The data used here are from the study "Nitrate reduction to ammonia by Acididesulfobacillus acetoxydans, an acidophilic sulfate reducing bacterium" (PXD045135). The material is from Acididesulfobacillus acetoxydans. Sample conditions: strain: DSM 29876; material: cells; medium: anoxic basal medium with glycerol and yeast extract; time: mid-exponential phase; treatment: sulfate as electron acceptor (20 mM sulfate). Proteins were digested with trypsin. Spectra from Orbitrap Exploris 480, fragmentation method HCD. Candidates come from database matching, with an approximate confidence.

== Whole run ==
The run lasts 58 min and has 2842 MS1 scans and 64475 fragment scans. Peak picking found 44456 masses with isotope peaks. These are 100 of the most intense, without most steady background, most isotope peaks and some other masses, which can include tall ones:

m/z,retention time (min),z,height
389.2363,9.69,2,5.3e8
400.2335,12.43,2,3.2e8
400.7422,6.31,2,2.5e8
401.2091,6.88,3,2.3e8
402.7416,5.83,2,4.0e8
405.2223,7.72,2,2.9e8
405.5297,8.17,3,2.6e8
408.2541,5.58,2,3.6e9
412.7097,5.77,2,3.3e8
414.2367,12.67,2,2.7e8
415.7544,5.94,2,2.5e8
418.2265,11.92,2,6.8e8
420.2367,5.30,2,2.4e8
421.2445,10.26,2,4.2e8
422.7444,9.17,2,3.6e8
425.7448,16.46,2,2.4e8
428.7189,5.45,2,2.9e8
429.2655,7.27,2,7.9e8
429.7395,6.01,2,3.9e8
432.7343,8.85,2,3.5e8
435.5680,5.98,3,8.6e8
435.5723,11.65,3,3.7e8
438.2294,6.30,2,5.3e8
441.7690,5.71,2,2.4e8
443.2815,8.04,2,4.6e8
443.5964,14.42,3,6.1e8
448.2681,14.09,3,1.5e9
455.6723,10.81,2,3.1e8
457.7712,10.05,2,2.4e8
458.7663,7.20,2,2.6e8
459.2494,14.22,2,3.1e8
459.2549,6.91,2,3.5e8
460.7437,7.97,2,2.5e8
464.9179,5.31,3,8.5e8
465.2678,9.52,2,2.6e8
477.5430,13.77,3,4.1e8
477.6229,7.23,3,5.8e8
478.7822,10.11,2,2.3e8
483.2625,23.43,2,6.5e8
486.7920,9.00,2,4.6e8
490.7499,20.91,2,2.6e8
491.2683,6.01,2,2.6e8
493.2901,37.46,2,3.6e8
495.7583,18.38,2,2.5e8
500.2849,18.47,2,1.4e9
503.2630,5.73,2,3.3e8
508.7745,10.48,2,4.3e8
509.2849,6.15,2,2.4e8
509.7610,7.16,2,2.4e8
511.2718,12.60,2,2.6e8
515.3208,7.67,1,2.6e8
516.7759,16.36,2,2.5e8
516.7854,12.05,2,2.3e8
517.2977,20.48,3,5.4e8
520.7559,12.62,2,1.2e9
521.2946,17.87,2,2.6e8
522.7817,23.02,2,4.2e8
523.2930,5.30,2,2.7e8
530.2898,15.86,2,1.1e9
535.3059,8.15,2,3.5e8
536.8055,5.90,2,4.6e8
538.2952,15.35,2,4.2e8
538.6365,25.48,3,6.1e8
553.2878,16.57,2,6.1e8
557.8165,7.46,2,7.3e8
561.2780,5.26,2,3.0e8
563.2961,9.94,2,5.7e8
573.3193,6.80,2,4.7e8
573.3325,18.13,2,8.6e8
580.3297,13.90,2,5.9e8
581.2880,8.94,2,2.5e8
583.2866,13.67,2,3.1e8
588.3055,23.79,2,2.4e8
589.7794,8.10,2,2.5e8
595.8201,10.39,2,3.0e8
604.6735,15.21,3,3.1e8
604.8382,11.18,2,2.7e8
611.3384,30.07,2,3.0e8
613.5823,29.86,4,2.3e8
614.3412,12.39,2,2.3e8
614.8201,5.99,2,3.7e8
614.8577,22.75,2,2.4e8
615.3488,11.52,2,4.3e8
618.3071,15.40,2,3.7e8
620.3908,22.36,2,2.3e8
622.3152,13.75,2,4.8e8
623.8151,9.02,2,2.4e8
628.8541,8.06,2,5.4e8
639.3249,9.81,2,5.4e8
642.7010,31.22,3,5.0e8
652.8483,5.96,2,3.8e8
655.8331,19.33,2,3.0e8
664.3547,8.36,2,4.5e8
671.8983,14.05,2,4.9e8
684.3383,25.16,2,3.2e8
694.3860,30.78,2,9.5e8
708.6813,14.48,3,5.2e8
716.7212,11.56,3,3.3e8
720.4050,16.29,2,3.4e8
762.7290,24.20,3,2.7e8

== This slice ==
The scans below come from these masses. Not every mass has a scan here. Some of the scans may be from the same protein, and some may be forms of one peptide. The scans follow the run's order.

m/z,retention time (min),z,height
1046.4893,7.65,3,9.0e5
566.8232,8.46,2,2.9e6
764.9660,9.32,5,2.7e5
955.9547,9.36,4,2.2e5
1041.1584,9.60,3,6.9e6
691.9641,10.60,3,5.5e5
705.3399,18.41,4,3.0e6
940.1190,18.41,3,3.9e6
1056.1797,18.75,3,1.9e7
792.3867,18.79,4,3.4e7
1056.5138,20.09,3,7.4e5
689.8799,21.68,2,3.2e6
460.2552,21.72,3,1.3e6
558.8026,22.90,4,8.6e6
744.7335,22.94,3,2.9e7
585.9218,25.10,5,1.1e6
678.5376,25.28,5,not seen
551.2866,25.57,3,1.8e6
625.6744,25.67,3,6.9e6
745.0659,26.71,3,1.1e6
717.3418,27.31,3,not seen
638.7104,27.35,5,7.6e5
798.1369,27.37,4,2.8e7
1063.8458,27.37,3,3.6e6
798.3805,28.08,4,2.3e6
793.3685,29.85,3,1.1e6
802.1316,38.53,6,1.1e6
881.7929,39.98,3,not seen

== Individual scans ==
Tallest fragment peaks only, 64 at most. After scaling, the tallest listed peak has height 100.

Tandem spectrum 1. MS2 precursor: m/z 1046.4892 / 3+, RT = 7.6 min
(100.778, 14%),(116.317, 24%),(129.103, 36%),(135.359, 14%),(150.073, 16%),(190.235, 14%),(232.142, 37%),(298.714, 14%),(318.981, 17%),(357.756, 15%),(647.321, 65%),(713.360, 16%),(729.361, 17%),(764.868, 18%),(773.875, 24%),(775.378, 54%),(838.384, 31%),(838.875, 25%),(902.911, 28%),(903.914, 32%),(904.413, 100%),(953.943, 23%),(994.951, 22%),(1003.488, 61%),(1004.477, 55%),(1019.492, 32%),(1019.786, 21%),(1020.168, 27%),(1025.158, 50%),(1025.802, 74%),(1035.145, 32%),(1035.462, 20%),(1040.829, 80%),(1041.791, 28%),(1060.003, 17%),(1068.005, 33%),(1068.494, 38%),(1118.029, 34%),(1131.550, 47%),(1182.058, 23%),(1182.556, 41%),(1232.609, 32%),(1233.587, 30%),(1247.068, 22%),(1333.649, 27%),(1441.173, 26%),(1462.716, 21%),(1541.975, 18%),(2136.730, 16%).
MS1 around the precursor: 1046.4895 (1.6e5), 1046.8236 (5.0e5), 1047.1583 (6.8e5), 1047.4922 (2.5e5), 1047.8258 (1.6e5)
Labelled peaks: {"232.142": "y2 +GR", "647.321": "y7", "775.378": "y8 +Q", "904.413": "y9 +E", "1003.488": "y10 +V", "1131.550": "y11 +Q", "1232.609": "y12 +T", "1333.649": "y13 +T", "1462.716": "y14 +E", "713.360": "b7", "773.875": "b16++", "838.384": "b17++ +E", "902.911": "b18++ +E", "1068.005": "b21++ +TTQ", "1182.058": "b23++ +VE", "729.361": "b15-H2O++", "764.868": "b16-H2O++", "994.951": "b20-H2O++", "1025.158": "precursor-CH4SO+++", "1040.829": "precursor-NH3+++", "1182.556": "b23++ M+1"}
Proposed peptide: KEAGQAQM[Oxidation]NKGAGTSAEETTQVEQGTGAEGR (confidence 90%)
Source protein: Uncharacterized protein (DEACI_1926, A0A8S0WFQ9)

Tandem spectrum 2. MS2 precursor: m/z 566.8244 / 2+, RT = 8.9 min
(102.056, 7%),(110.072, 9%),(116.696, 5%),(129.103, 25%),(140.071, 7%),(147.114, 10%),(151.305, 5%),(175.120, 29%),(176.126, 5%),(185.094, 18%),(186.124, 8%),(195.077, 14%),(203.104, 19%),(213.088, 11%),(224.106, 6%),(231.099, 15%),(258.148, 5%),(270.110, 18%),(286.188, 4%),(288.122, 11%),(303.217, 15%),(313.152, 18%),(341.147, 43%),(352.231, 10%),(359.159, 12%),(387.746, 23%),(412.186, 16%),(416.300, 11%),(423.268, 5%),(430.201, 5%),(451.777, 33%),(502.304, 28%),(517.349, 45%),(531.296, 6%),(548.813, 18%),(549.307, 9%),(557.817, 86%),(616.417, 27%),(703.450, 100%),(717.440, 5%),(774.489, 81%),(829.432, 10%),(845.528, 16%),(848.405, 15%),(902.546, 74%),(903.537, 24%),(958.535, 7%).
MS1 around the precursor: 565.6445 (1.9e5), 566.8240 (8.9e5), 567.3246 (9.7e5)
Labelled peaks: {"175.120": "y1 +R", "303.217": "y2 +K", "416.300": "y3 +L", "517.349": "y4 +T", "616.417": "y5 +V", "703.450": "y6 +S", "352.231": "y6++", "774.489": "y7 +A", "387.746": "y7++", "845.528": "y8 +A", "423.268": "y8++", "902.546": "y9 +G", "451.777": "y9++", "502.304": "y10++ +T", "231.099": "b2 +ET", "288.122": "b3 +G", "359.159": "b4 +A", "430.201": "b5 +A", "958.535": "b10", "286.188": "y2-NH3", "213.088": "b2-H2O", "270.110": "b3-H2O", "341.147": "b4-H2O", "412.186": "b5-H2O", "102.056": "a1", "203.104": "a2", "557.817": "precursor-H2O++", "258.148": "ASV internal"}
Proposed peptide: ETGAASVTLKR (confidence 99%)
Source protein: Uncharacterized protein (DEACI_1926, A0A8S0WFQ9)

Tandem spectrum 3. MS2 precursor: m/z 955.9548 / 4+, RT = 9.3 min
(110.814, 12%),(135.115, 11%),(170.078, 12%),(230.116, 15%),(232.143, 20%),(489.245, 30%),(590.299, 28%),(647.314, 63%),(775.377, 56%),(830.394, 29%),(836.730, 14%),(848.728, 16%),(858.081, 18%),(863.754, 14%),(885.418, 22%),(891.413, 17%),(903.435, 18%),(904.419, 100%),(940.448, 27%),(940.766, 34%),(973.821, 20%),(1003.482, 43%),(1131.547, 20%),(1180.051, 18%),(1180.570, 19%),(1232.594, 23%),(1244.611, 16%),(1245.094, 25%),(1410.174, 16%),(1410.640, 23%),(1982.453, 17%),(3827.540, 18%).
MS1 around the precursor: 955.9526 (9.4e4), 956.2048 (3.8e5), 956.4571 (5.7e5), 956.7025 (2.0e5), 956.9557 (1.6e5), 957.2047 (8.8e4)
Against scan 1, this peptide measures about 683.34 Da heavier. Shared peaks include scan 1's y2, y7, y8, y9, y10, y11 and y12. Shifted by that mass, divided by the ion's charge: scan 1's b17++ to 1180.051 (b24++ here).
Labelled peaks: {"232.143": "y2 +GR", "489.245": "y5 +GAE", "590.299": "y6 +T", "647.314": "y7 +G", "775.377": "y8 +Q", "904.419": "y9 +E", "1003.482": "y10 +V", "1131.547": "y11 +Q", "1232.594": "y12 +T", "1180.051": "b24++", "863.754": "b26+++ +ET", "1180.570": "b12-NH3", "230.116": "TQ internal"}
Proposed peptide: ELGGNGRKEAGQAQM[Oxidation]NKGAGTSAEETTQVEQGTGAEGR (confidence 90%)
Source protein: Uncharacterized protein (DEACI_1926, A0A8S0WFQ9)

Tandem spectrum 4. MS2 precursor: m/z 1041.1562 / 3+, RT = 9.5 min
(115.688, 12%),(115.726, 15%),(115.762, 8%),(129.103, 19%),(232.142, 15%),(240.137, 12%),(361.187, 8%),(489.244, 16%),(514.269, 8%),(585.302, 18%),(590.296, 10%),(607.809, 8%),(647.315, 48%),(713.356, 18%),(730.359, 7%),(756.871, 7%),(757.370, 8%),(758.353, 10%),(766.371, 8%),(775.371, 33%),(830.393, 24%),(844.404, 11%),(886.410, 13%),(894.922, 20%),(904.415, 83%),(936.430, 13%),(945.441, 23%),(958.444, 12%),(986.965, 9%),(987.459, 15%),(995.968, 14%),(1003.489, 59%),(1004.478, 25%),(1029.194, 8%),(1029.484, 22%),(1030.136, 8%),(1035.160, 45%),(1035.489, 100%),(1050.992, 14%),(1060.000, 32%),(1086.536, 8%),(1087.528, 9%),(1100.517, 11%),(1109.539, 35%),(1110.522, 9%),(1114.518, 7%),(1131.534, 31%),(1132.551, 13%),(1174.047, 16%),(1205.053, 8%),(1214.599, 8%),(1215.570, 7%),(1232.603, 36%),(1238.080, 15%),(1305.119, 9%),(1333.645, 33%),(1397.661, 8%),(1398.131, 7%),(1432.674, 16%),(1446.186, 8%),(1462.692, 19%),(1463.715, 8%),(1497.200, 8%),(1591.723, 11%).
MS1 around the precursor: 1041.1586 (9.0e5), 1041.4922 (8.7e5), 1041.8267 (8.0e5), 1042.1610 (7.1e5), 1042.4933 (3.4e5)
Relative to scan 1, this peptide measures about 16.00 Da lighter. The peaks in common include that scan's y7, y8, y9, y10, y11, y12, y13 and y14. Shifted by that mass, divided by the ion's charge: scan 1's b17++ to 830.393, b18++ to 894.922, b21++ to 1060.000, b23++ to 1174.047.
Labelled peaks: {"232.142": "y2 +GR", "361.187": "y3 +E", "489.244": "y5 +GA", "590.296": "y6 +T", "647.315": "y7 +G", "775.371": "y8 +Q", "904.415": "y9 +E", "1003.489": "y10 +V", "1131.534": "y11 +Q", "1232.603": "y12 +T", "1333.645": "y13 +T", "1462.692": "y14 +E", "1591.723": "y15 +E", "1205.053": "y24++", "1432.674": "y29++", "1497.200": "y30++ +E", "514.269": "b5", "585.302": "b6 +A", "713.356": "b7 +Q", "844.404": "b8 +M", "958.444": "b9 +N", "1086.536": "b10 +K", "1214.599": "b12 +GA", "607.809": "b12++", "730.359": "b15++ +GTS", "830.393": "b17++ +AE", "894.922": "b18++ +E", "945.441": "b19++ +T", "995.968": "b20++ +T", "1060.000": "b21++ +Q", "1109.539": "b22++ +V", "1174.047": "b23++ +E", "1238.080": "b24++ +Q", "757.370": "y8-H2O", "758.353": "y8-NH3", "886.410": "y9-H2O", "1114.518": "y11-NH3", "1215.570": "y12-NH3", "240.137": "b2-H2O", "756.871": "b16-H2O++", "936.430": "b19-H2O++", "986.965": "b20-H2O++", "987.459": "b20-NH3++", "1050.992": "b21-H2O++", "1100.517": "b22-H2O++", "1035.160": "precursor-H2O+++", "1035.489": "precursor-NH3+++"}
Proposed peptide: KEAGQAQMNKGAGTSAEETTQVEQGTGAEGR (confidence 99%)
Source protein: Uncharacterized protein (DEACI_1926, A0A8S0WFQ9)

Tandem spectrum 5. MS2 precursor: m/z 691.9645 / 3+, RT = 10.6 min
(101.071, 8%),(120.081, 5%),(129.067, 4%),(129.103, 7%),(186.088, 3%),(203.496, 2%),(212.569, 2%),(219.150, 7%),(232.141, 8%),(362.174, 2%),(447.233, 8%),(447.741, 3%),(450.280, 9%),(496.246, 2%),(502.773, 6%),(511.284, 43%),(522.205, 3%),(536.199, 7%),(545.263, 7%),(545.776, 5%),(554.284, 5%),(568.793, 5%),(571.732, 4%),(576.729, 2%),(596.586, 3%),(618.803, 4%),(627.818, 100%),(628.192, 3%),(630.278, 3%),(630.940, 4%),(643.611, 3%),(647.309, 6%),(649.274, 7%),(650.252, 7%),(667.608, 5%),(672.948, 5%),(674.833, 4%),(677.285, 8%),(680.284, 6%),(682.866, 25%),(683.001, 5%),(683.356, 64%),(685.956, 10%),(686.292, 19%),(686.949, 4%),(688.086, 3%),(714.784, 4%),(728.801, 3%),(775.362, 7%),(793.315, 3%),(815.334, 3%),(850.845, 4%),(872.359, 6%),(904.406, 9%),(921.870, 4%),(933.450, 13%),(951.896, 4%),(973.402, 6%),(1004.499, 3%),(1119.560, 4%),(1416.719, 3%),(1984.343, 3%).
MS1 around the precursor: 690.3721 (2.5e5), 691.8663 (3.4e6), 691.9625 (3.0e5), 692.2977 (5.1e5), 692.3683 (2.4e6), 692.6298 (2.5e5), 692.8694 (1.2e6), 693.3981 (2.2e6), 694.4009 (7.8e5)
Labelled peaks: {"232.141": "y2 +GR", "647.309": "y7", "775.362": "y8 +Q", "904.406": "y9 +E", "815.334": "y15++", "850.845": "y16++ +A", "973.402": "y19++ +GTS", "649.274": "y19+++", "672.948": "y20+++ +A", "129.067": "b2 +GA", "186.088": "b3 +G", "630.278": "y7-NH3", "101.071": "a2", "685.956": "precursor-H2O+++", "686.292": "precursor-NH3+++"}
Proposed peptide: GAGTSAEETTQVEQGTGAEGR plus a calcium ion in place of two protons (+37.947 Da), site not determined (confidence 40%)
Source protein: Uncharacterized protein (DEACI_1926, A0A8S0WFQ9), if the peptide is right

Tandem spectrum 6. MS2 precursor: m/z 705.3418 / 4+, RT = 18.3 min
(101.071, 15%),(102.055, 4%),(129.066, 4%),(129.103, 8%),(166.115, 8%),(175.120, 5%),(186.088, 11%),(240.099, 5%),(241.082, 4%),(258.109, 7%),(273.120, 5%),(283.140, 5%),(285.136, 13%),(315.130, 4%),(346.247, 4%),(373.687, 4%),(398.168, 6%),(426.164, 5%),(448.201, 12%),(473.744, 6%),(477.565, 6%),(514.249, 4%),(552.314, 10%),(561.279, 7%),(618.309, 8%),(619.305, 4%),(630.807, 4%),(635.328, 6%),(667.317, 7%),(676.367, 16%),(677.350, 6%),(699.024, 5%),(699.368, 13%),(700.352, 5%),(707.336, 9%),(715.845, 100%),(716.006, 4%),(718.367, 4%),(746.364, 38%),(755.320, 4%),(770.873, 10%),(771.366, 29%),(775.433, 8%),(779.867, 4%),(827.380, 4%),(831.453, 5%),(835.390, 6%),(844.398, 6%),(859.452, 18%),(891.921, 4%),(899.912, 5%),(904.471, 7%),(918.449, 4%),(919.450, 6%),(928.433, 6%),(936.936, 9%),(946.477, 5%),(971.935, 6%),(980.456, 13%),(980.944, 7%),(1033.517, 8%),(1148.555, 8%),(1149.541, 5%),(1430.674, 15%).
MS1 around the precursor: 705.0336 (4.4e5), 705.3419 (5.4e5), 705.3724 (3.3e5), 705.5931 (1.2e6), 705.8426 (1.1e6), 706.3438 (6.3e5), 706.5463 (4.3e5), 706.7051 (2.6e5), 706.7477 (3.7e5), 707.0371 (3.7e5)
Labelled peaks: {"346.247": "y3 +KAK", "676.367": "y6 +SQD", "775.433": "y7 +V", "904.471": "y8 +E", "1033.517": "y9 +E", "1148.555": "y10 +D", "667.317": "y12++ +GQ", "1430.674": "y13 +P", "715.845": "y13++", "477.565": "y13+++", "779.867": "y14++ +Q", "844.398": "y15++ +E", "936.936": "y17++ +GQ", "980.456": "y18++ +S", "285.136": "b2 +FH", "448.201": "b3 +Y", "561.279": "b4 +L", "618.309": "b5 +G", "746.364": "b6 +Q", "373.687": "b6++", "859.452": "b7 +L", "946.477": "b8 +S", "473.744": "b8++", "630.807": "b11++ +GQE", "129.103": "y1-H2O", "707.336": "y13-NH3++", "770.873": "y14-H2O++", "771.366": "y14-NH3++", "835.390": "y15-H2O++", "899.912": "y16-NH3++", "928.433": "y17-NH3++", "971.935": "y18-NH3++", "827.380": "b15-NH3++", "718.367": "a6", "831.453": "a7", "186.088": "GQ internal", "240.099": "QE-H2O internal", "258.109": "QE internal", "273.120": "SGQ internal", "283.140": "QPG internal", "315.130": "GQE internal", "398.168": "PGQD internal", "101.071": "Q immonium", "102.055": "E immonium"}
Proposed peptide: FHYLGQLSGQEQPGQDEEVSQDKAK (confidence 99%)
Source protein: Uncharacterized protein (DEACI_1926, A0A8S0WFQ9)

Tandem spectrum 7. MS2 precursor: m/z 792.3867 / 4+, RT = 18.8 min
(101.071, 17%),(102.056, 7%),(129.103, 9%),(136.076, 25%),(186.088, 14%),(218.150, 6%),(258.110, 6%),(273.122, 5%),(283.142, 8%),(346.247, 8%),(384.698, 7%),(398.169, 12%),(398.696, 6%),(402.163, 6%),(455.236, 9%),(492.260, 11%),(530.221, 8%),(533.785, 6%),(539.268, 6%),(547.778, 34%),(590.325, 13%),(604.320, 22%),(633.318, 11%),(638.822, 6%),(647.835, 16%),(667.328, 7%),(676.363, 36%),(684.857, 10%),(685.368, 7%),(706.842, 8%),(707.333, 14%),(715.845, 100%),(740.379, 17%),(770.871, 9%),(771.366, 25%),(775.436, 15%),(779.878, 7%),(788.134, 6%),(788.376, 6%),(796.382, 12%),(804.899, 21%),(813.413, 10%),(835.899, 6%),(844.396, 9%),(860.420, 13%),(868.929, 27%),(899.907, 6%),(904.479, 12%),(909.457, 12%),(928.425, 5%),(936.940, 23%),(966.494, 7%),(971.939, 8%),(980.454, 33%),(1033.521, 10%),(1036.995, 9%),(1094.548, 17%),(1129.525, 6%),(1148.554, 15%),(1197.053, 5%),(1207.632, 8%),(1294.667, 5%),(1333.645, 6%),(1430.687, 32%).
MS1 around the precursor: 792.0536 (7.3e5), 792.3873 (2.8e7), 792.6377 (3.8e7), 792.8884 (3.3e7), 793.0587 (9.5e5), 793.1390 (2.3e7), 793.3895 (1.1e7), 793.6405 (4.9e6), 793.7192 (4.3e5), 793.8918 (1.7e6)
Compared with scan 6, this peptide measures about 348.18 Da heavier. The peaks in common include that scan's y9, y10, y13, y13++, y14++, y15++, y17++ and y18++. Moved by the same mass, divided by the ion's charge: that scan's b2 to 633.318 (b5 here), b3 to 796.382 (b6 here), b5 to 966.494 (b8 here), b6 to 1094.548 (b9 here), b6++ to 547.778 (b9++ here).
Labelled peaks: {"218.150": "y2 +AK", "346.247": "y3 +K", "676.363": "y6 +SQD", "775.436": "y7 +V", "904.479": "y8 +E", "1033.521": "y9 +E", "1148.554": "y10 +D", "1430.687": "y13 +PGQ", "715.845": "y13++", "779.878": "y14++ +Q", "844.396": "y15++ +E", "936.940": "y17++ +GQ", "980.454": "y18++ +S", "1036.995": "y19++ +L", "633.318": "b5", "796.382": "b6 +Y", "398.696": "b6++", "455.236": "b7++ +L", "966.494": "b8 +G", "1094.548": "b9 +Q", "547.778": "b9++", "1207.632": "b10 +L", "604.320": "b10++", "1294.667": "b11 +S", "647.835": "b11++", "740.379": "b13++ +GQ", "804.899": "b14++ +E", "868.929": "b15++ +Q", "129.103": "y1-H2O", "706.842": "y13-H2O++", "707.333": "y13-NH3++", "770.871": "y14-H2O++", "771.366": "y14-NH3++", "899.907": "y16-NH3++", "928.425": "y17-NH3++", "971.939": "y18-NH3++", "539.268": "b9-NH3++", "860.420": "b15-NH3++", "788.134": "precursor-NH3++++", "186.088": "GQ internal", "258.110": "QE internal", "273.122": "SGQ internal", "283.142": "QPG internal", "398.169": "PGQD internal", "402.163": "SGQE internal", "101.071": "Q immonium", "102.056": "E immonium", "136.076": "Y immonium"}
Proposed peptide: YGKFHYLGQLSGQEQPGQDEEVSQDKAK (confidence 99%)
Source protein: Uncharacterized protein (DEACI_1926, A0A8S0WFQ9)

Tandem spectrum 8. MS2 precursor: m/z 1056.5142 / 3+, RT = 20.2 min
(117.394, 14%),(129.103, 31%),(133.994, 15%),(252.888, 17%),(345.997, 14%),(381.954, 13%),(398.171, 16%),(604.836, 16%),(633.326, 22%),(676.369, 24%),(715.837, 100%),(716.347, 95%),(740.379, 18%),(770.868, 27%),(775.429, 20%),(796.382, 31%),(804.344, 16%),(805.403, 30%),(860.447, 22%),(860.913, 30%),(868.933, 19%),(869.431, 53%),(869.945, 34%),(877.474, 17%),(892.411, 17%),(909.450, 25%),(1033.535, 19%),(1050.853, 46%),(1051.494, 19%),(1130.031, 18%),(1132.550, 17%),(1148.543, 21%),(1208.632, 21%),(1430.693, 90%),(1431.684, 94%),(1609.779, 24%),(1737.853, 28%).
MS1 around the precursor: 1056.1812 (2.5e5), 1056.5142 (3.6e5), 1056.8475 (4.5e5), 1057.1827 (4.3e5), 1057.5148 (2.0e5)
Against scan 7, the neutral mass is about 1.00 Da heavier. Recurring here: that scan's b5, b6, y6, y7, y9, y10, y13 and y13++. Moved by the same mass, divided by the ion's charge: that scan's b10 to 1208.632, b14++ to 805.403, b15++ to 869.431.
Labelled peaks: {"676.369": "y6", "775.429": "y7 +V", "1033.535": "y9 +EE", "1148.543": "y10 +D", "1430.693": "y13 +PGQ", "715.837": "y13++", "1130.031": "y21++", "633.326": "b5", "796.382": "b6 +Y", "909.450": "b7 +L", "1208.632": "b10 +GQ[Deamidated]L", "1609.779": "b14", "805.403": "b14++", "1737.853": "b15 +Q", "869.431": "b15++", "129.103": "y1-H2O", "770.868": "y14-H2O++", "860.913": "b15-NH3++", "1050.853": "precursor-NH3+++", "398.171": "PGQD internal", "1431.684": "y13 M+1"}
Proposed peptide: YGKFHYLGQ[Deamidated]LSGQEQPGQDEEVSQDKAK (confidence 55%); else YGKFHYLGQLSGQEQPGQDEEVSQDKAK isolated at M+1 (confidence 10%); else YGKFHYLGQLSGQ[Deamidated]EQPGQDEEVSQDKAK (confidence 10%); else YGKFHYLGQLSGQEQ[Deamidated]PGQDEEVSQDKAK (confidence 5%)
Source protein: Uncharacterized protein (DEACI_1926, A0A8S0WFQ9)

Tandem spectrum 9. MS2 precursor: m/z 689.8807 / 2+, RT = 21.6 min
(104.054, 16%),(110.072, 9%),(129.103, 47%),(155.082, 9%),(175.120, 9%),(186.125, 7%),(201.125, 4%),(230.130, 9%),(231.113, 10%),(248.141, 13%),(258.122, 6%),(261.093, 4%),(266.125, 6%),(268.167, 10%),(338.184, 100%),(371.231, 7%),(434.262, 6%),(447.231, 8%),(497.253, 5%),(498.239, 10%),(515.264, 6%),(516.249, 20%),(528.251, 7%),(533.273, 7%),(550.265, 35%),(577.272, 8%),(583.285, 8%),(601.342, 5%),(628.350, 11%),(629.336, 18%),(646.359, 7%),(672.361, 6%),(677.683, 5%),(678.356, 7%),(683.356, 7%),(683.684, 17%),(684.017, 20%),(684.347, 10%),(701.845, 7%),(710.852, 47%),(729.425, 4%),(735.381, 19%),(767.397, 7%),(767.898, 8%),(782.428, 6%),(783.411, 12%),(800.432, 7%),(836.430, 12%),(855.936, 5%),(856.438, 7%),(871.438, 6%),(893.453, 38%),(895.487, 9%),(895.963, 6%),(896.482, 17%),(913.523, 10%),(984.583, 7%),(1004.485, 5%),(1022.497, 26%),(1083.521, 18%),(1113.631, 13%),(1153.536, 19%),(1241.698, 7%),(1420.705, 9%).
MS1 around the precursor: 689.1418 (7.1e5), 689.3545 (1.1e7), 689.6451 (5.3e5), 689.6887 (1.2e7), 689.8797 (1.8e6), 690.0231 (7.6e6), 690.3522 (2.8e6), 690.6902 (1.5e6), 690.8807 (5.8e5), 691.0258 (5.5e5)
Labelled peaks: {"175.120": "y1 +R", "729.425": "y6", "984.583": "y9 +AAI", "1113.631": "y10 +E", "1241.698": "y11 +Q", "266.125": "b2 +HQ", "110.072": "H immonium"}
Proposed peptide: HQEAAIALLQER (confidence 90%)
Source protein: Uncharacterized protein (DEACI_1926, A0A8S0WFQ9)
Likely co-fragmented peptide: QFKEIPGIMEGTGKPDYR [z=3] - y2 338.184, b4 533.273, y4 550.265, b5 646.359, y5 678.356, y6 735.381, b7 800.432, y7 836.430, y8 893.453, b8 913.523, y9 1022.497, y10 1153.536

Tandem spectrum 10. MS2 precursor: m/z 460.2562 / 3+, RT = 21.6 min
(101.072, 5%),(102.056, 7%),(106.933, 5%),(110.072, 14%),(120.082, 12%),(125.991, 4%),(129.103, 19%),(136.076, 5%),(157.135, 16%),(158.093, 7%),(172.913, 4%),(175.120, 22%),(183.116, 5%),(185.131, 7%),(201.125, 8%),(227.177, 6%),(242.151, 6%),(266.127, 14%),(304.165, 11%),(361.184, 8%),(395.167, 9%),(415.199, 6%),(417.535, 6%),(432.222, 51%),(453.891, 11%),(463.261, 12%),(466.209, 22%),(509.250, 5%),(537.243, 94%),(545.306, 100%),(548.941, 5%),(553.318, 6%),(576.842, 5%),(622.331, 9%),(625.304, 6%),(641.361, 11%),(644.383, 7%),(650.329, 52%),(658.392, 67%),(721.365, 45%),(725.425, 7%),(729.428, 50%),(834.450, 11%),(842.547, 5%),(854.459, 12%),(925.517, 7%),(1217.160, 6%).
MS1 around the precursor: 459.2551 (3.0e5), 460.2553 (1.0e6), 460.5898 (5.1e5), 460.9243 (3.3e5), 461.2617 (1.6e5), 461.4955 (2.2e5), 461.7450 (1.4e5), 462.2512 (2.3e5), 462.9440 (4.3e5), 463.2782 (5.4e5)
Same neutral mass as scan 9, in a different charge state and at about the same time. Recurring here: scan 9's b2, y1 and y6.
Labelled peaks: {"175.120": "y1 +R", "304.165": "y2 +E", "432.222": "y3 +Q", "545.306": "y4 +L", "658.392": "y5 +L", "729.428": "y6 +A", "266.127": "b2 +HQ", "395.167": "b3 +E", "466.209": "b4 +A", "537.243": "b5 +A", "650.329": "b6 +I", "721.365": "b7 +A", "361.184": "b7++", "834.450": "b8 +L", "158.093": "y1-NH3", "415.199": "y3-NH3", "641.361": "y5-NH3", "509.250": "a5", "622.331": "a6", "227.177": "LL internal", "242.151": "LQ internal", "101.072": "Q immonium", "102.056": "E immonium", "110.072": "H immonium"}
Proposed peptide: HQEAAIALLQER (confidence 99%)
Source protein: Uncharacterized protein (DEACI_1926, A0A8S0WFQ9)

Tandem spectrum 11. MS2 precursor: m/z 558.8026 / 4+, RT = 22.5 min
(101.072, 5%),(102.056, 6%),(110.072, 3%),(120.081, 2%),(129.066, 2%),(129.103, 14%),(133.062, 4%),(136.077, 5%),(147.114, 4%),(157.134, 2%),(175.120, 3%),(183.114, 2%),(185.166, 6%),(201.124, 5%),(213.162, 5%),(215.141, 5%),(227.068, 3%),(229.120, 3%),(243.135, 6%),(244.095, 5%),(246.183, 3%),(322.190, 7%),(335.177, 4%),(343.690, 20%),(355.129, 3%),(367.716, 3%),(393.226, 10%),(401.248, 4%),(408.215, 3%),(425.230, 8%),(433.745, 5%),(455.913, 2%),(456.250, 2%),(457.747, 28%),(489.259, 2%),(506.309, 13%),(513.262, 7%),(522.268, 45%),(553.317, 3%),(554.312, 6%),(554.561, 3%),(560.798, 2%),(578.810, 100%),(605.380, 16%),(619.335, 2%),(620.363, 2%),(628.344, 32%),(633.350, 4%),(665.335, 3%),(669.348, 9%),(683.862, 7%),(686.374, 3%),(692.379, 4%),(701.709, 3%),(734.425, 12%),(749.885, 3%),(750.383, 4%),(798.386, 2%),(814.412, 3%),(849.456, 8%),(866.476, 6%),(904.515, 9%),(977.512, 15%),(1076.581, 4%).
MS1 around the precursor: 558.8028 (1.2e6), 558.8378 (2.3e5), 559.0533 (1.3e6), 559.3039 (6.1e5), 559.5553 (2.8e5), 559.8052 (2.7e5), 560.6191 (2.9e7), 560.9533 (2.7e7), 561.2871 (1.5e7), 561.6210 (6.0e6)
Labelled peaks: {"175.120": "y1 +R", "686.374": "y6", "343.690": "y6++", "408.215": "y7++ +E", "457.747": "y8++ +V", "522.268": "y9++ +E", "578.810": "y10++ +L", "628.344": "y11++ +V", "692.379": "y12++ +Q", "749.885": "y13++ +D", "814.412": "y14++ +E", "322.190": "b3 +AIH", "393.226": "b4 +A", "506.309": "b5 +L", "605.380": "b6 +V", "734.425": "b7 +E", "367.716": "b7++", "849.456": "b8 +D", "425.230": "b8++", "977.512": "b9 +Q", "489.259": "b9++", "1076.581": "b10 +V", "669.348": "y6-NH3", "335.177": "y6-NH3++", "798.386": "y7-NH3", "513.262": "y9-H2O++", "619.335": "y11-H2O++", "683.862": "y12-NH3++", "157.134": "a2", "185.166": "LV-CO internal", "201.124": "VE-CO internal", "213.162": "LV internal", "215.141": "LE-CO internal", "229.120": "VE internal", "243.135": "LE internal", "244.095": "DQ internal", "456.250": "DQVL internal", "101.072": "Q immonium", "102.056": "E immonium", "110.072": "H immonium", "750.383": "y13++ M+1"}
Proposed peptide: AIHALVEDQVLEVEPGRNSR (confidence 99%)
Source protein: Uncharacterized protein (DEACI_1926, A0A8S0WFQ9)

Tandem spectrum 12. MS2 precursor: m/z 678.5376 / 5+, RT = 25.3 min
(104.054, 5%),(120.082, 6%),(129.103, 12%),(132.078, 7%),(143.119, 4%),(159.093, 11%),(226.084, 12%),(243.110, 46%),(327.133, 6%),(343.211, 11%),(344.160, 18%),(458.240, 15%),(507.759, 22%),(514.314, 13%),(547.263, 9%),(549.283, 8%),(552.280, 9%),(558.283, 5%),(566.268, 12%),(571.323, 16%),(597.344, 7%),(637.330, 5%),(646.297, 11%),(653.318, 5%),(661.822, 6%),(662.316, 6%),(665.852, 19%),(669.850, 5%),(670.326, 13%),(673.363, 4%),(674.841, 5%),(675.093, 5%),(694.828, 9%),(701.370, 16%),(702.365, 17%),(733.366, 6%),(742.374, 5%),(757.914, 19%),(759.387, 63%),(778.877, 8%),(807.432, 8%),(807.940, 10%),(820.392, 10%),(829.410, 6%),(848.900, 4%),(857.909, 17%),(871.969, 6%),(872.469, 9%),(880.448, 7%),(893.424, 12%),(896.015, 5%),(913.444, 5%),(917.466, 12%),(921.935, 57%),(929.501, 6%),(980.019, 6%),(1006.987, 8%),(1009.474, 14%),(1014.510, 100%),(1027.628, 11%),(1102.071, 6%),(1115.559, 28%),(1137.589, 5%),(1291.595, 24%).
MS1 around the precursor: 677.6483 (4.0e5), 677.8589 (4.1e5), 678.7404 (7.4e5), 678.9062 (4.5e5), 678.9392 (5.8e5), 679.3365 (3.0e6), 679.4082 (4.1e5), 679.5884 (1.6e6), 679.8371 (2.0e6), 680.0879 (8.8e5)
Labelled peaks: {"637.330": "y12++", "665.852": "y13++ +G", "701.370": "y14++ +A", "757.914": "y15++ +L", "807.432": "y16++ +V", "871.969": "y17++ +E", "820.392": "y23+++", "742.374": "b8", "829.410": "b9 +S", "129.103": "y1-H2O", "343.211": "y3-NH3", "653.318": "b7-H2O", "913.444": "b10-NH3", "159.093": "W immonium", "807.940": "y16++ M+1"}
Proposed peptide: AKESSPAASTWADESQEVLAGTGERELGGNGRK (confidence 90%)
Source protein: Uncharacterized protein (DEACI_1926, A0A8S0WFQ9)
Likely co-fragmented peptide: TRIHDTEHWDPPATGAGIGMIDAPR [z=4] - y4 458.240, y5 571.323, y6 702.365, y7 759.387, y8 872.469, b10 1291.595

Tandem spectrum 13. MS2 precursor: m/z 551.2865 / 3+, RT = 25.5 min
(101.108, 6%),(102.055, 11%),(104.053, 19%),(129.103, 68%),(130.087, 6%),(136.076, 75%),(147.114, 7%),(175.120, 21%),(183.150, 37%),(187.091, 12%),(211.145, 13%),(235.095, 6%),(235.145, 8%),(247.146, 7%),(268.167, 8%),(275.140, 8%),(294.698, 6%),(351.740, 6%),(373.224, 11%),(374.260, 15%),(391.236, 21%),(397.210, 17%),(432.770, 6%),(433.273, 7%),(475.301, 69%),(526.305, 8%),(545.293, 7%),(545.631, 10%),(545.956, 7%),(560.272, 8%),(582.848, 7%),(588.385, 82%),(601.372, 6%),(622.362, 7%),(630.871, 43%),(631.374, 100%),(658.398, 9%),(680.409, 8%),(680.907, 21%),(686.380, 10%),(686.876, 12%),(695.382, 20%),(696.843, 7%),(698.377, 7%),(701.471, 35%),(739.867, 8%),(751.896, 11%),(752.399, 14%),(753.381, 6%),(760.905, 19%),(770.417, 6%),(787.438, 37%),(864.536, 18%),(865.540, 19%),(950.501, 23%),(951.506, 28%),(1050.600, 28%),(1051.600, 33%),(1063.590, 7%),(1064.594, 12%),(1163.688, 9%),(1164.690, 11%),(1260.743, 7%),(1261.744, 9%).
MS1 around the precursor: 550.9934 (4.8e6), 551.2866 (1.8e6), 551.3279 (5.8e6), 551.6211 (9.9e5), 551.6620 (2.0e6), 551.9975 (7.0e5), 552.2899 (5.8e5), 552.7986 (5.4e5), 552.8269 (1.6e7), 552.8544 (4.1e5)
Labelled peaks: nothing assigned
Proposed peptide: no peptide assigned
Seems to contain ions of: KYVPLGEYLLTAKR [z=3] - y1 175.120, b3 391.236, y4 475.301, y5 588.385, b5 601.372, y6 701.471, b7 787.438, y7 864.536, b8 950.501, y9 1050.600

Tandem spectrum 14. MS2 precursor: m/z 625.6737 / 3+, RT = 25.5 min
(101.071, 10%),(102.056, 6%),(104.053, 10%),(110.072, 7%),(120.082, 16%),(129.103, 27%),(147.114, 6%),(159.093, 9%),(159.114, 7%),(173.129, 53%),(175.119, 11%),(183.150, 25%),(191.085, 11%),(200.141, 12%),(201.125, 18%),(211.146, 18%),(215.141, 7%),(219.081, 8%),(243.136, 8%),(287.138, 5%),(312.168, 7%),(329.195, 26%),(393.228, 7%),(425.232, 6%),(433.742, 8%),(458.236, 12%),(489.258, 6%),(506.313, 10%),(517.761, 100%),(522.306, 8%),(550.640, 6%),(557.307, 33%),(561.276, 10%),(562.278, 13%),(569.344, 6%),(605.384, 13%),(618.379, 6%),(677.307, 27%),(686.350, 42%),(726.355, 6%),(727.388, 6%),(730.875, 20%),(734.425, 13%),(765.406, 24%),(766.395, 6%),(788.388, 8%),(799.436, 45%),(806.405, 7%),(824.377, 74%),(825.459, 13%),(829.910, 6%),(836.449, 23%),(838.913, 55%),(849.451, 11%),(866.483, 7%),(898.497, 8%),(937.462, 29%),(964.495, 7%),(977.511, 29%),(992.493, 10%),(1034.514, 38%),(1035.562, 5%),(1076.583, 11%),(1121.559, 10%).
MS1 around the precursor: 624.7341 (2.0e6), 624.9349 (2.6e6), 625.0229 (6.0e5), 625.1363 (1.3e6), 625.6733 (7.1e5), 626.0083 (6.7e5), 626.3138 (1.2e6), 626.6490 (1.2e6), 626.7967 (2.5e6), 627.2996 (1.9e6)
Against scan 11, the neutral mass is about 357.18 Da lighter. Shared peaks include that scan's b6, b7, b8, b8++, b9, b9++, b10 and y1. Moved by the same mass: scan 11's y6 to 329.195 (y3 here).
Labelled peaks: {"175.119": "y1 +R", "329.195": "y3 +PG", "458.236": "y4 +E", "557.307": "y5 +V", "686.350": "y6 +E", "799.436": "y7 +L", "898.497": "y8 +V", "393.228": "b4", "506.313": "b5 +L", "605.384": "b6 +V", "734.425": "b7 +E", "849.451": "b8 +D", "425.232": "b8++", "977.511": "b9 +Q", "489.258": "b9++", "1076.583": "b10 +V", "312.168": "y3-NH3", "765.406": "b14-NH3++", "101.071": "Q immonium", "102.056": "E immonium", "110.072": "H immonium"}
Proposed peptide: AIHALVEDQVLEVEPGR (confidence 99%)
Source protein: Uncharacterized protein (DEACI_1926, A0A8S0WFQ9)

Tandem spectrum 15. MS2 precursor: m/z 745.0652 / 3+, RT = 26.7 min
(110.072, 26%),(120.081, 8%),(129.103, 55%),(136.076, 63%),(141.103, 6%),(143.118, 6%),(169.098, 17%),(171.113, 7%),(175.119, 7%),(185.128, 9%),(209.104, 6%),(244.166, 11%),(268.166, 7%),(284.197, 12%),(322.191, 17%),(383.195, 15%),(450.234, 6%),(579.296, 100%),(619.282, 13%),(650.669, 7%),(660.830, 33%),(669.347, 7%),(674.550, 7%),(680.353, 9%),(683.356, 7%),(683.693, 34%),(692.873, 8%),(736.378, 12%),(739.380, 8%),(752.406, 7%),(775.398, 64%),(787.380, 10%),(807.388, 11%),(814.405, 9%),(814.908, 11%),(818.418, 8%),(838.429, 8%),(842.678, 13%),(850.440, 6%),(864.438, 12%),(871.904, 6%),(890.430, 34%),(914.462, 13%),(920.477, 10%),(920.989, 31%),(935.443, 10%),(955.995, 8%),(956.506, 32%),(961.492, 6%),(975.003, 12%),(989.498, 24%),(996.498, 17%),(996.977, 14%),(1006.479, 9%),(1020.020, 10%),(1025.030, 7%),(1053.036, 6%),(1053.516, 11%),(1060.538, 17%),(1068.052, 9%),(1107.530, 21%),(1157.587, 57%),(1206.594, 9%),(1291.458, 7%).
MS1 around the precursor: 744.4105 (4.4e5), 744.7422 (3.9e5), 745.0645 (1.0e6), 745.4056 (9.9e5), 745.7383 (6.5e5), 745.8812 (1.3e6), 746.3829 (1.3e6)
Labelled peaks: {"175.119": "y1 +R", "692.873": "y12++", "814.908": "y14++ +ED", "864.438": "y15++ +V", "920.989": "y16++ +L", "956.506": "y17++ +A", "1025.030": "y18++ +H", "683.693": "y18+++", "185.128": "b2 +AI", "322.191": "b3 +H", "669.347": "y6-NH3", "961.492": "b9-NH3", "1060.538": "b10-NH3", "814.405": "b15-NH3++", "920.477": "b17-H2O++", "739.380": "precursor-NH3+++", "110.072": "H immonium"}
Proposed peptide: AIHALVEDQ[Deamidated]VLEVEPGRNSR (confidence 40%); else AIHALVEDQVLEVEPGRN[Deamidated]SR (confidence 10%)
Source protein: Uncharacterized protein (DEACI_1926, A0A8S0WFQ9), if the peptide is right

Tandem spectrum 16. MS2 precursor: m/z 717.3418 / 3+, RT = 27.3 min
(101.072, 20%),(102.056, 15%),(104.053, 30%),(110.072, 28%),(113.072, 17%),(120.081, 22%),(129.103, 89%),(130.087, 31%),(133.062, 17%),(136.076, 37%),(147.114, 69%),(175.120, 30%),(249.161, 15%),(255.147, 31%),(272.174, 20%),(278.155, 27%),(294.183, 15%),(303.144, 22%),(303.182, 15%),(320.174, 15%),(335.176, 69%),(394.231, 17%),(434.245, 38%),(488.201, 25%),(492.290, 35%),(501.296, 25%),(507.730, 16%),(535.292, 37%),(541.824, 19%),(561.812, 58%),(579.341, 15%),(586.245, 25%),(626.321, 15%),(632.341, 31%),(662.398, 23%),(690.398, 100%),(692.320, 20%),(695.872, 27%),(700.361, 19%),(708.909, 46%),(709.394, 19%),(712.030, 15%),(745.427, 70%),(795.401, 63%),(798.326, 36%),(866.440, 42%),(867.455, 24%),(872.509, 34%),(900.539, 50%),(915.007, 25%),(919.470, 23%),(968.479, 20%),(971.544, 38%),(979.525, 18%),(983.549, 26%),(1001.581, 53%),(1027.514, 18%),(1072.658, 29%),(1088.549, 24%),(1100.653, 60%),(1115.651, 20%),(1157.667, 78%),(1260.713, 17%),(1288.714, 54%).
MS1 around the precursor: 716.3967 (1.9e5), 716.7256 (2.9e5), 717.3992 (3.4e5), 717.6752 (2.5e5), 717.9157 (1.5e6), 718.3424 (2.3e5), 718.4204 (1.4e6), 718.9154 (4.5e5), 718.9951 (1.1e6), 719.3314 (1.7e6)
Labelled peaks: {"175.120": "y1 +R", "303.182": "y2 +Q", "632.341": "y5 +SEI", "795.401": "y6 +Y", "866.440": "y7 +A", "979.525": "y8 +L", "798.326": "b7", "586.245": "b10++ +PFE", "101.072": "Q immonium", "102.056": "E immonium", "104.053": "M immonium", "110.072": "H immonium", "120.081": "F immonium", "136.076": "Y immonium"}
Proposed peptide: AQM[Oxidation]HQGEPFELAYSEIQR (confidence 90%)
Source protein: Uncharacterized protein (DEACI_1926, A0A8S0WFQ9)
Likely co-fragmented peptide: YRISGIPITVGMK [z=2] - y1 147.114, y2 278.155, b2 320.174, y3 335.176, y4 434.245, y5 535.292, b6 690.398, y7 745.427, b8 900.539, b9 1001.581, b10 1100.653, y11 1115.651, b11 1157.667, b12 1288.714

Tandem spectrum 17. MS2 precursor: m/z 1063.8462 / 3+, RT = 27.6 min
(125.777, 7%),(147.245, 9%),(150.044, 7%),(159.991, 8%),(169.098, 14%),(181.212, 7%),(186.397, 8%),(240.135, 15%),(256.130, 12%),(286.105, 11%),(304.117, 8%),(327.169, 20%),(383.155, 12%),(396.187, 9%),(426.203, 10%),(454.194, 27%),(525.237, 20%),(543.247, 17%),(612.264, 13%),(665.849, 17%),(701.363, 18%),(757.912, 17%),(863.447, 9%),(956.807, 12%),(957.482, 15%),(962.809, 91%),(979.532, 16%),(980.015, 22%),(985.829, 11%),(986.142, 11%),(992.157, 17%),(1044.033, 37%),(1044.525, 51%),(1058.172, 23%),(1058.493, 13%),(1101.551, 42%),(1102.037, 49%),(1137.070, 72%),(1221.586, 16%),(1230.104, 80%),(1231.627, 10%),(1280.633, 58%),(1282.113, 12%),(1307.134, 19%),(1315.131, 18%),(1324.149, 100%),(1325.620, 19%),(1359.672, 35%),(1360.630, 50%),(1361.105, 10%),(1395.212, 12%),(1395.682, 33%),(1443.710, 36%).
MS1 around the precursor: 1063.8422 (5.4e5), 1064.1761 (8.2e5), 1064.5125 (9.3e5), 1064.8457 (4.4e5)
Compared with scan 12, this peptide measures about 199.13 Da lighter. The peaks in common include that scan's y13++, y14++ and y15++. Shifted by that mass: scan 12's b8 to 543.247 (b6 here).
Labelled peaks: {"665.849": "y13++", "701.363": "y14++ +A", "757.912": "y15++ +L", "1044.033": "y20++", "1101.551": "y21++ +D", "1137.070": "y22++ +A", "1230.104": "y23++ +W", "1280.633": "y24++ +T", "1324.149": "y25++ +S", "1359.672": "y26++ +A", "1443.710": "y28++ +PA", "962.809": "y28+++", "304.117": "b3 +ESS", "543.247": "b6 +PAA", "863.447": "y17-NH3++", "1221.586": "y23-NH3++", "1315.131": "y25-H2O++", "286.105": "b3-H2O", "383.155": "b4-H2O", "454.194": "b5-H2O", "525.237": "b6-H2O", "612.264": "b7-H2O", "1058.172": "precursor-NH3+++", "169.098": "PA internal", "240.135": "PAA internal", "256.130": "SPA internal", "327.169": "SPAA internal"}
Proposed peptide: ESSPAASTWADESQEVLAGTGERELGGNGRK (confidence 90%)
Source protein: Uncharacterized protein (DEACI_1926, A0A8S0WFQ9)

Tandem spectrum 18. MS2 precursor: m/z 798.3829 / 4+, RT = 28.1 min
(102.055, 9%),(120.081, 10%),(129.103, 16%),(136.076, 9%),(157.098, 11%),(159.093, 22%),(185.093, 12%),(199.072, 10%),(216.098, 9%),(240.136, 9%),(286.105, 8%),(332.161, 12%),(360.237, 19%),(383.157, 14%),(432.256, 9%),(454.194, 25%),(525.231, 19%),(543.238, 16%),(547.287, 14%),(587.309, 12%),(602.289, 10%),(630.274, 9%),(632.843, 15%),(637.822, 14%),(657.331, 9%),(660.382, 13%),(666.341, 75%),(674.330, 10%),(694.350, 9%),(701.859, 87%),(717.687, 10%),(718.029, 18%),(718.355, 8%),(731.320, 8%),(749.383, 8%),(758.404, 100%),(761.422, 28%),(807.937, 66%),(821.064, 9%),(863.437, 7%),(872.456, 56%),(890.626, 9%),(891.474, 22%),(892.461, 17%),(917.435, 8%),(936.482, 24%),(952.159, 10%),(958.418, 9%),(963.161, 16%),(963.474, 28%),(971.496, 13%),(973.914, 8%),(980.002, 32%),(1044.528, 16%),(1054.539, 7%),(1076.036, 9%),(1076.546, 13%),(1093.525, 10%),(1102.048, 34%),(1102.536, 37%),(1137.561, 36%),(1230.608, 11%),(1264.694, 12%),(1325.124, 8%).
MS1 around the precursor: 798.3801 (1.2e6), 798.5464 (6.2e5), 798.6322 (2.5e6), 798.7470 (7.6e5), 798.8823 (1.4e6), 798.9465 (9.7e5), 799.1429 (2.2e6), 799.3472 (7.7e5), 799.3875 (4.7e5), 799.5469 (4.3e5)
Relative to scan 17, the neutral mass is about 0.99 Da heavier. Shared peaks include that scan's b6. Shifted by that mass, divided by the ion's charge: that scan's y13++ to 666.341, y14++ to 701.859, y15++ to 758.404, y20++ to 1044.528, y21++ to 1102.048.
Labelled peaks: {"360.237": "y3 +GRK", "159.093": "y4+++ +N[Deamidated]", "587.309": "y11++", "637.822": "y12++ +T", "666.341": "y13++ +G", "701.859": "y14++ +A", "758.404": "y15++ +L", "807.937": "y16++ +V", "872.456": "y17++ +E", "936.482": "y18++ +Q", "980.002": "y19++ +S", "1044.528": "y20++ +E", "1102.048": "y21++ +D", "1137.561": "y22++ +A", "1230.608": "y23++ +W", "543.238": "b6", "630.274": "b7 +S", "731.320": "b8 +T", "129.103": "y1-H2O", "657.331": "y13-H2O++", "749.383": "y15-H2O++", "863.437": "y17-H2O++", "971.496": "y19-NH3++", "1093.525": "y21-NH3++", "199.072": "b2-H2O", "286.105": "b3-H2O", "383.157": "b4-H2O", "454.194": "b5-H2O", "525.231": "b6-H2O", "102.055": "a1", "157.098": "SP-CO internal", "185.093": "SP internal", "216.098": "SQ internal", "240.136": "PAA internal"}
Proposed peptide: ESSPAASTWADESQEVLAGTGERELGGN[Deamidated]GRK (confidence 95%)
Source protein: Uncharacterized protein (DEACI_1926, A0A8S0WFQ9)

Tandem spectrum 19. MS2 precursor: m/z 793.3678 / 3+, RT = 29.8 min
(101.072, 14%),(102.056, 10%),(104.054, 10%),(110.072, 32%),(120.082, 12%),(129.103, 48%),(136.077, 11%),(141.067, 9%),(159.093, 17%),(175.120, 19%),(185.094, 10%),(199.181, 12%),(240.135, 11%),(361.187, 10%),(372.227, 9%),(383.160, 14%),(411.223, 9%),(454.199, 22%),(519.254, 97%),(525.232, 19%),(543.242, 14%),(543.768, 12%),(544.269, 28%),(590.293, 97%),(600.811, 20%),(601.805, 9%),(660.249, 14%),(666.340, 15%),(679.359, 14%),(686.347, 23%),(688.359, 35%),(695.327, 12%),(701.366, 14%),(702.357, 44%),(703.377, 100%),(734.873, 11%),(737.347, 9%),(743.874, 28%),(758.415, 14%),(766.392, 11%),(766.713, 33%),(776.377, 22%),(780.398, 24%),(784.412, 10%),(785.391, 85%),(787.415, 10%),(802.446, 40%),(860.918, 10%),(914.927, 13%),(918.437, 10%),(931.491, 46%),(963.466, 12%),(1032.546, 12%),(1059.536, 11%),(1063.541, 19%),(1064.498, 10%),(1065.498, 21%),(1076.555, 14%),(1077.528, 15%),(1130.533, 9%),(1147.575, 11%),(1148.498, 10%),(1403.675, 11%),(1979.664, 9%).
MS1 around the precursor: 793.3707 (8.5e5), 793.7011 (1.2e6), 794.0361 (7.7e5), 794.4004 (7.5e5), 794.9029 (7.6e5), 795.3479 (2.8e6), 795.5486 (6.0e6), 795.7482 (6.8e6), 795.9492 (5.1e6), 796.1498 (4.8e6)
Labelled peaks: {"175.120": "y1 +R", "361.187": "y3 +GE", "519.254": "y5 +GT", "590.293": "y6 +A", "703.377": "y7 +L", "802.446": "y8 +V", "931.491": "y9 +E", "918.437": "y17++", "543.242": "b6", "686.347": "y7-NH3", "383.160": "b4-H2O", "454.199": "b5-H2O", "525.232": "b6-H2O", "102.056": "a1", "240.135": "PAA internal", "101.072": "Q immonium", "159.093": "W immonium"}
Proposed peptide: ESSPAASTWADESQEVLAGTGER (confidence 90%)
Source protein: Uncharacterized protein (DEACI_1926, A0A8S0WFQ9)

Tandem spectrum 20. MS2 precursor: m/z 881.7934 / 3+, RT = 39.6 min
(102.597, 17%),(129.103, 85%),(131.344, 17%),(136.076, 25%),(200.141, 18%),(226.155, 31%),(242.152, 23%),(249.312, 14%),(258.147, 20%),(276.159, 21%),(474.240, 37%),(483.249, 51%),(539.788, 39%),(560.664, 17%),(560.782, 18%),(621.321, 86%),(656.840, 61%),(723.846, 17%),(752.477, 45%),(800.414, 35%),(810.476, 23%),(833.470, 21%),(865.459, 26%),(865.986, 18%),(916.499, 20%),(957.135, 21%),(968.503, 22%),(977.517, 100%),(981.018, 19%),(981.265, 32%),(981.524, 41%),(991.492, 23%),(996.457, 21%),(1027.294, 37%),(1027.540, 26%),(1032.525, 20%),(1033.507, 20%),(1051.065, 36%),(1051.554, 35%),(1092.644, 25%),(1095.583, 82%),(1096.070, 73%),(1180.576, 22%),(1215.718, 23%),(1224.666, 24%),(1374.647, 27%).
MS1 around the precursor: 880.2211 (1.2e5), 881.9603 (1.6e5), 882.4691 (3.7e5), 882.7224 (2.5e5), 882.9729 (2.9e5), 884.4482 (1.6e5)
Labelled peaks: nothing assigned
Proposed peptide: no peptide assigned

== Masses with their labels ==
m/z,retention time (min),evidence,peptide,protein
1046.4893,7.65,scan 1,KEAGQAQM[Oxidation]NKGAGTSAEETTQVEQGTGAEGR,Uncharacterized protein (A0A8S0WFQ9)
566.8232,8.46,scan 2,ETGAASVTLKR,Uncharacterized protein (A0A8S0WFQ9)
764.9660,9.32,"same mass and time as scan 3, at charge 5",ELGGNGRKEAGQAQM[Oxidation]NKGAGTSAEETTQVEQGTGAEGR,Uncharacterized protein (A0A8S0WFQ9)
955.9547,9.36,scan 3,ELGGNGRKEAGQAQM[Oxidation]NKGAGTSAEETTQVEQGTGAEGR,Uncharacterized protein (A0A8S0WFQ9)
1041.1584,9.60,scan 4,KEAGQAQMNKGAGTSAEETTQVEQGTGAEGR,Uncharacterized protein (A0A8S0WFQ9)
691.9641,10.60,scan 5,GAGTSAEETTQVEQGTGAEGR with a calcium ion in place of two protons (+37.947 Da); the site is not settled (only a guess),"Uncharacterized protein (A0A8S0WFQ9), if the peptide is right"
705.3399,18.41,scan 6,FHYLGQLSGQEQPGQDEEVSQDKAK,Uncharacterized protein (A0A8S0WFQ9)
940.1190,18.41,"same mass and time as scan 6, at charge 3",FHYLGQLSGQEQPGQDEEVSQDKAK,Uncharacterized protein (A0A8S0WFQ9)
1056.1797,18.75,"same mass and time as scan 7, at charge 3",YGKFHYLGQLSGQEQPGQDEEVSQDKAK,Uncharacterized protein (A0A8S0WFQ9)
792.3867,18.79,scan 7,YGKFHYLGQLSGQEQPGQDEEVSQDKAK,Uncharacterized protein (A0A8S0WFQ9)
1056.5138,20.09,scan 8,YGKFHYLGQ[Deamidated]LSGQEQPGQDEEVSQDKAK (modification uncertain),Uncharacterized protein (A0A8S0WFQ9)
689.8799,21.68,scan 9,HQEAAIALLQER,Uncharacterized protein (A0A8S0WFQ9)
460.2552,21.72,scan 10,HQEAAIALLQER,Uncharacterized protein (A0A8S0WFQ9)
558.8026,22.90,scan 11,AIHALVEDQVLEVEPGRNSR,Uncharacterized protein (A0A8S0WFQ9)
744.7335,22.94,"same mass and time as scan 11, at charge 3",AIHALVEDQVLEVEPGRNSR,Uncharacterized protein (A0A8S0WFQ9)
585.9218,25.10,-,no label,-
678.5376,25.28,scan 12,AKESSPAASTWADESQEVLAGTGERELGGNGRK,Uncharacterized protein (A0A8S0WFQ9)
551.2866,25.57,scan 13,no label,-
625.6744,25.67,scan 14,AIHALVEDQVLEVEPGR,Uncharacterized protein (A0A8S0WFQ9)
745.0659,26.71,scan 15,AIHALVEDQ[Deamidated]VLEVEPGRNSR (only a guess),"Uncharacterized protein (A0A8S0WFQ9), if the peptide is right"
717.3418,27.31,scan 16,AQM[Oxidation]HQGEPFELAYSEIQR,Uncharacterized protein (A0A8S0WFQ9)
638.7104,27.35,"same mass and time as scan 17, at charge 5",ESSPAASTWADESQEVLAGTGERELGGNGRK,Uncharacterized protein (A0A8S0WFQ9)
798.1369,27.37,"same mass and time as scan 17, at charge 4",ESSPAASTWADESQEVLAGTGERELGGNGRK,Uncharacterized protein (A0A8S0WFQ9)
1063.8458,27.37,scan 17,ESSPAASTWADESQEVLAGTGERELGGNGRK,Uncharacterized protein (A0A8S0WFQ9)
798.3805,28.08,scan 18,ESSPAASTWADESQEVLAGTGERELGGN[Deamidated]GRK,Uncharacterized protein (A0A8S0WFQ9)
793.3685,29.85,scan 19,ESSPAASTWADESQEVLAGTGER,Uncharacterized protein (A0A8S0WFQ9)
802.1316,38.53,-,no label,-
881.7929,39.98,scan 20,no label,-

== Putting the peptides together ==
- Scans 1, 2, 3, 4, 6, 7, 8, 9, 10, 11, 12, 14, 16, 17, 18 and 19: 12 peptides of Uncharacterized protein (DEACI_1926, A0A8S0WFQ9). These scans cover residues 19-156 and 201-212 of its 223 residues. Scans 5 and 15 may belong here too.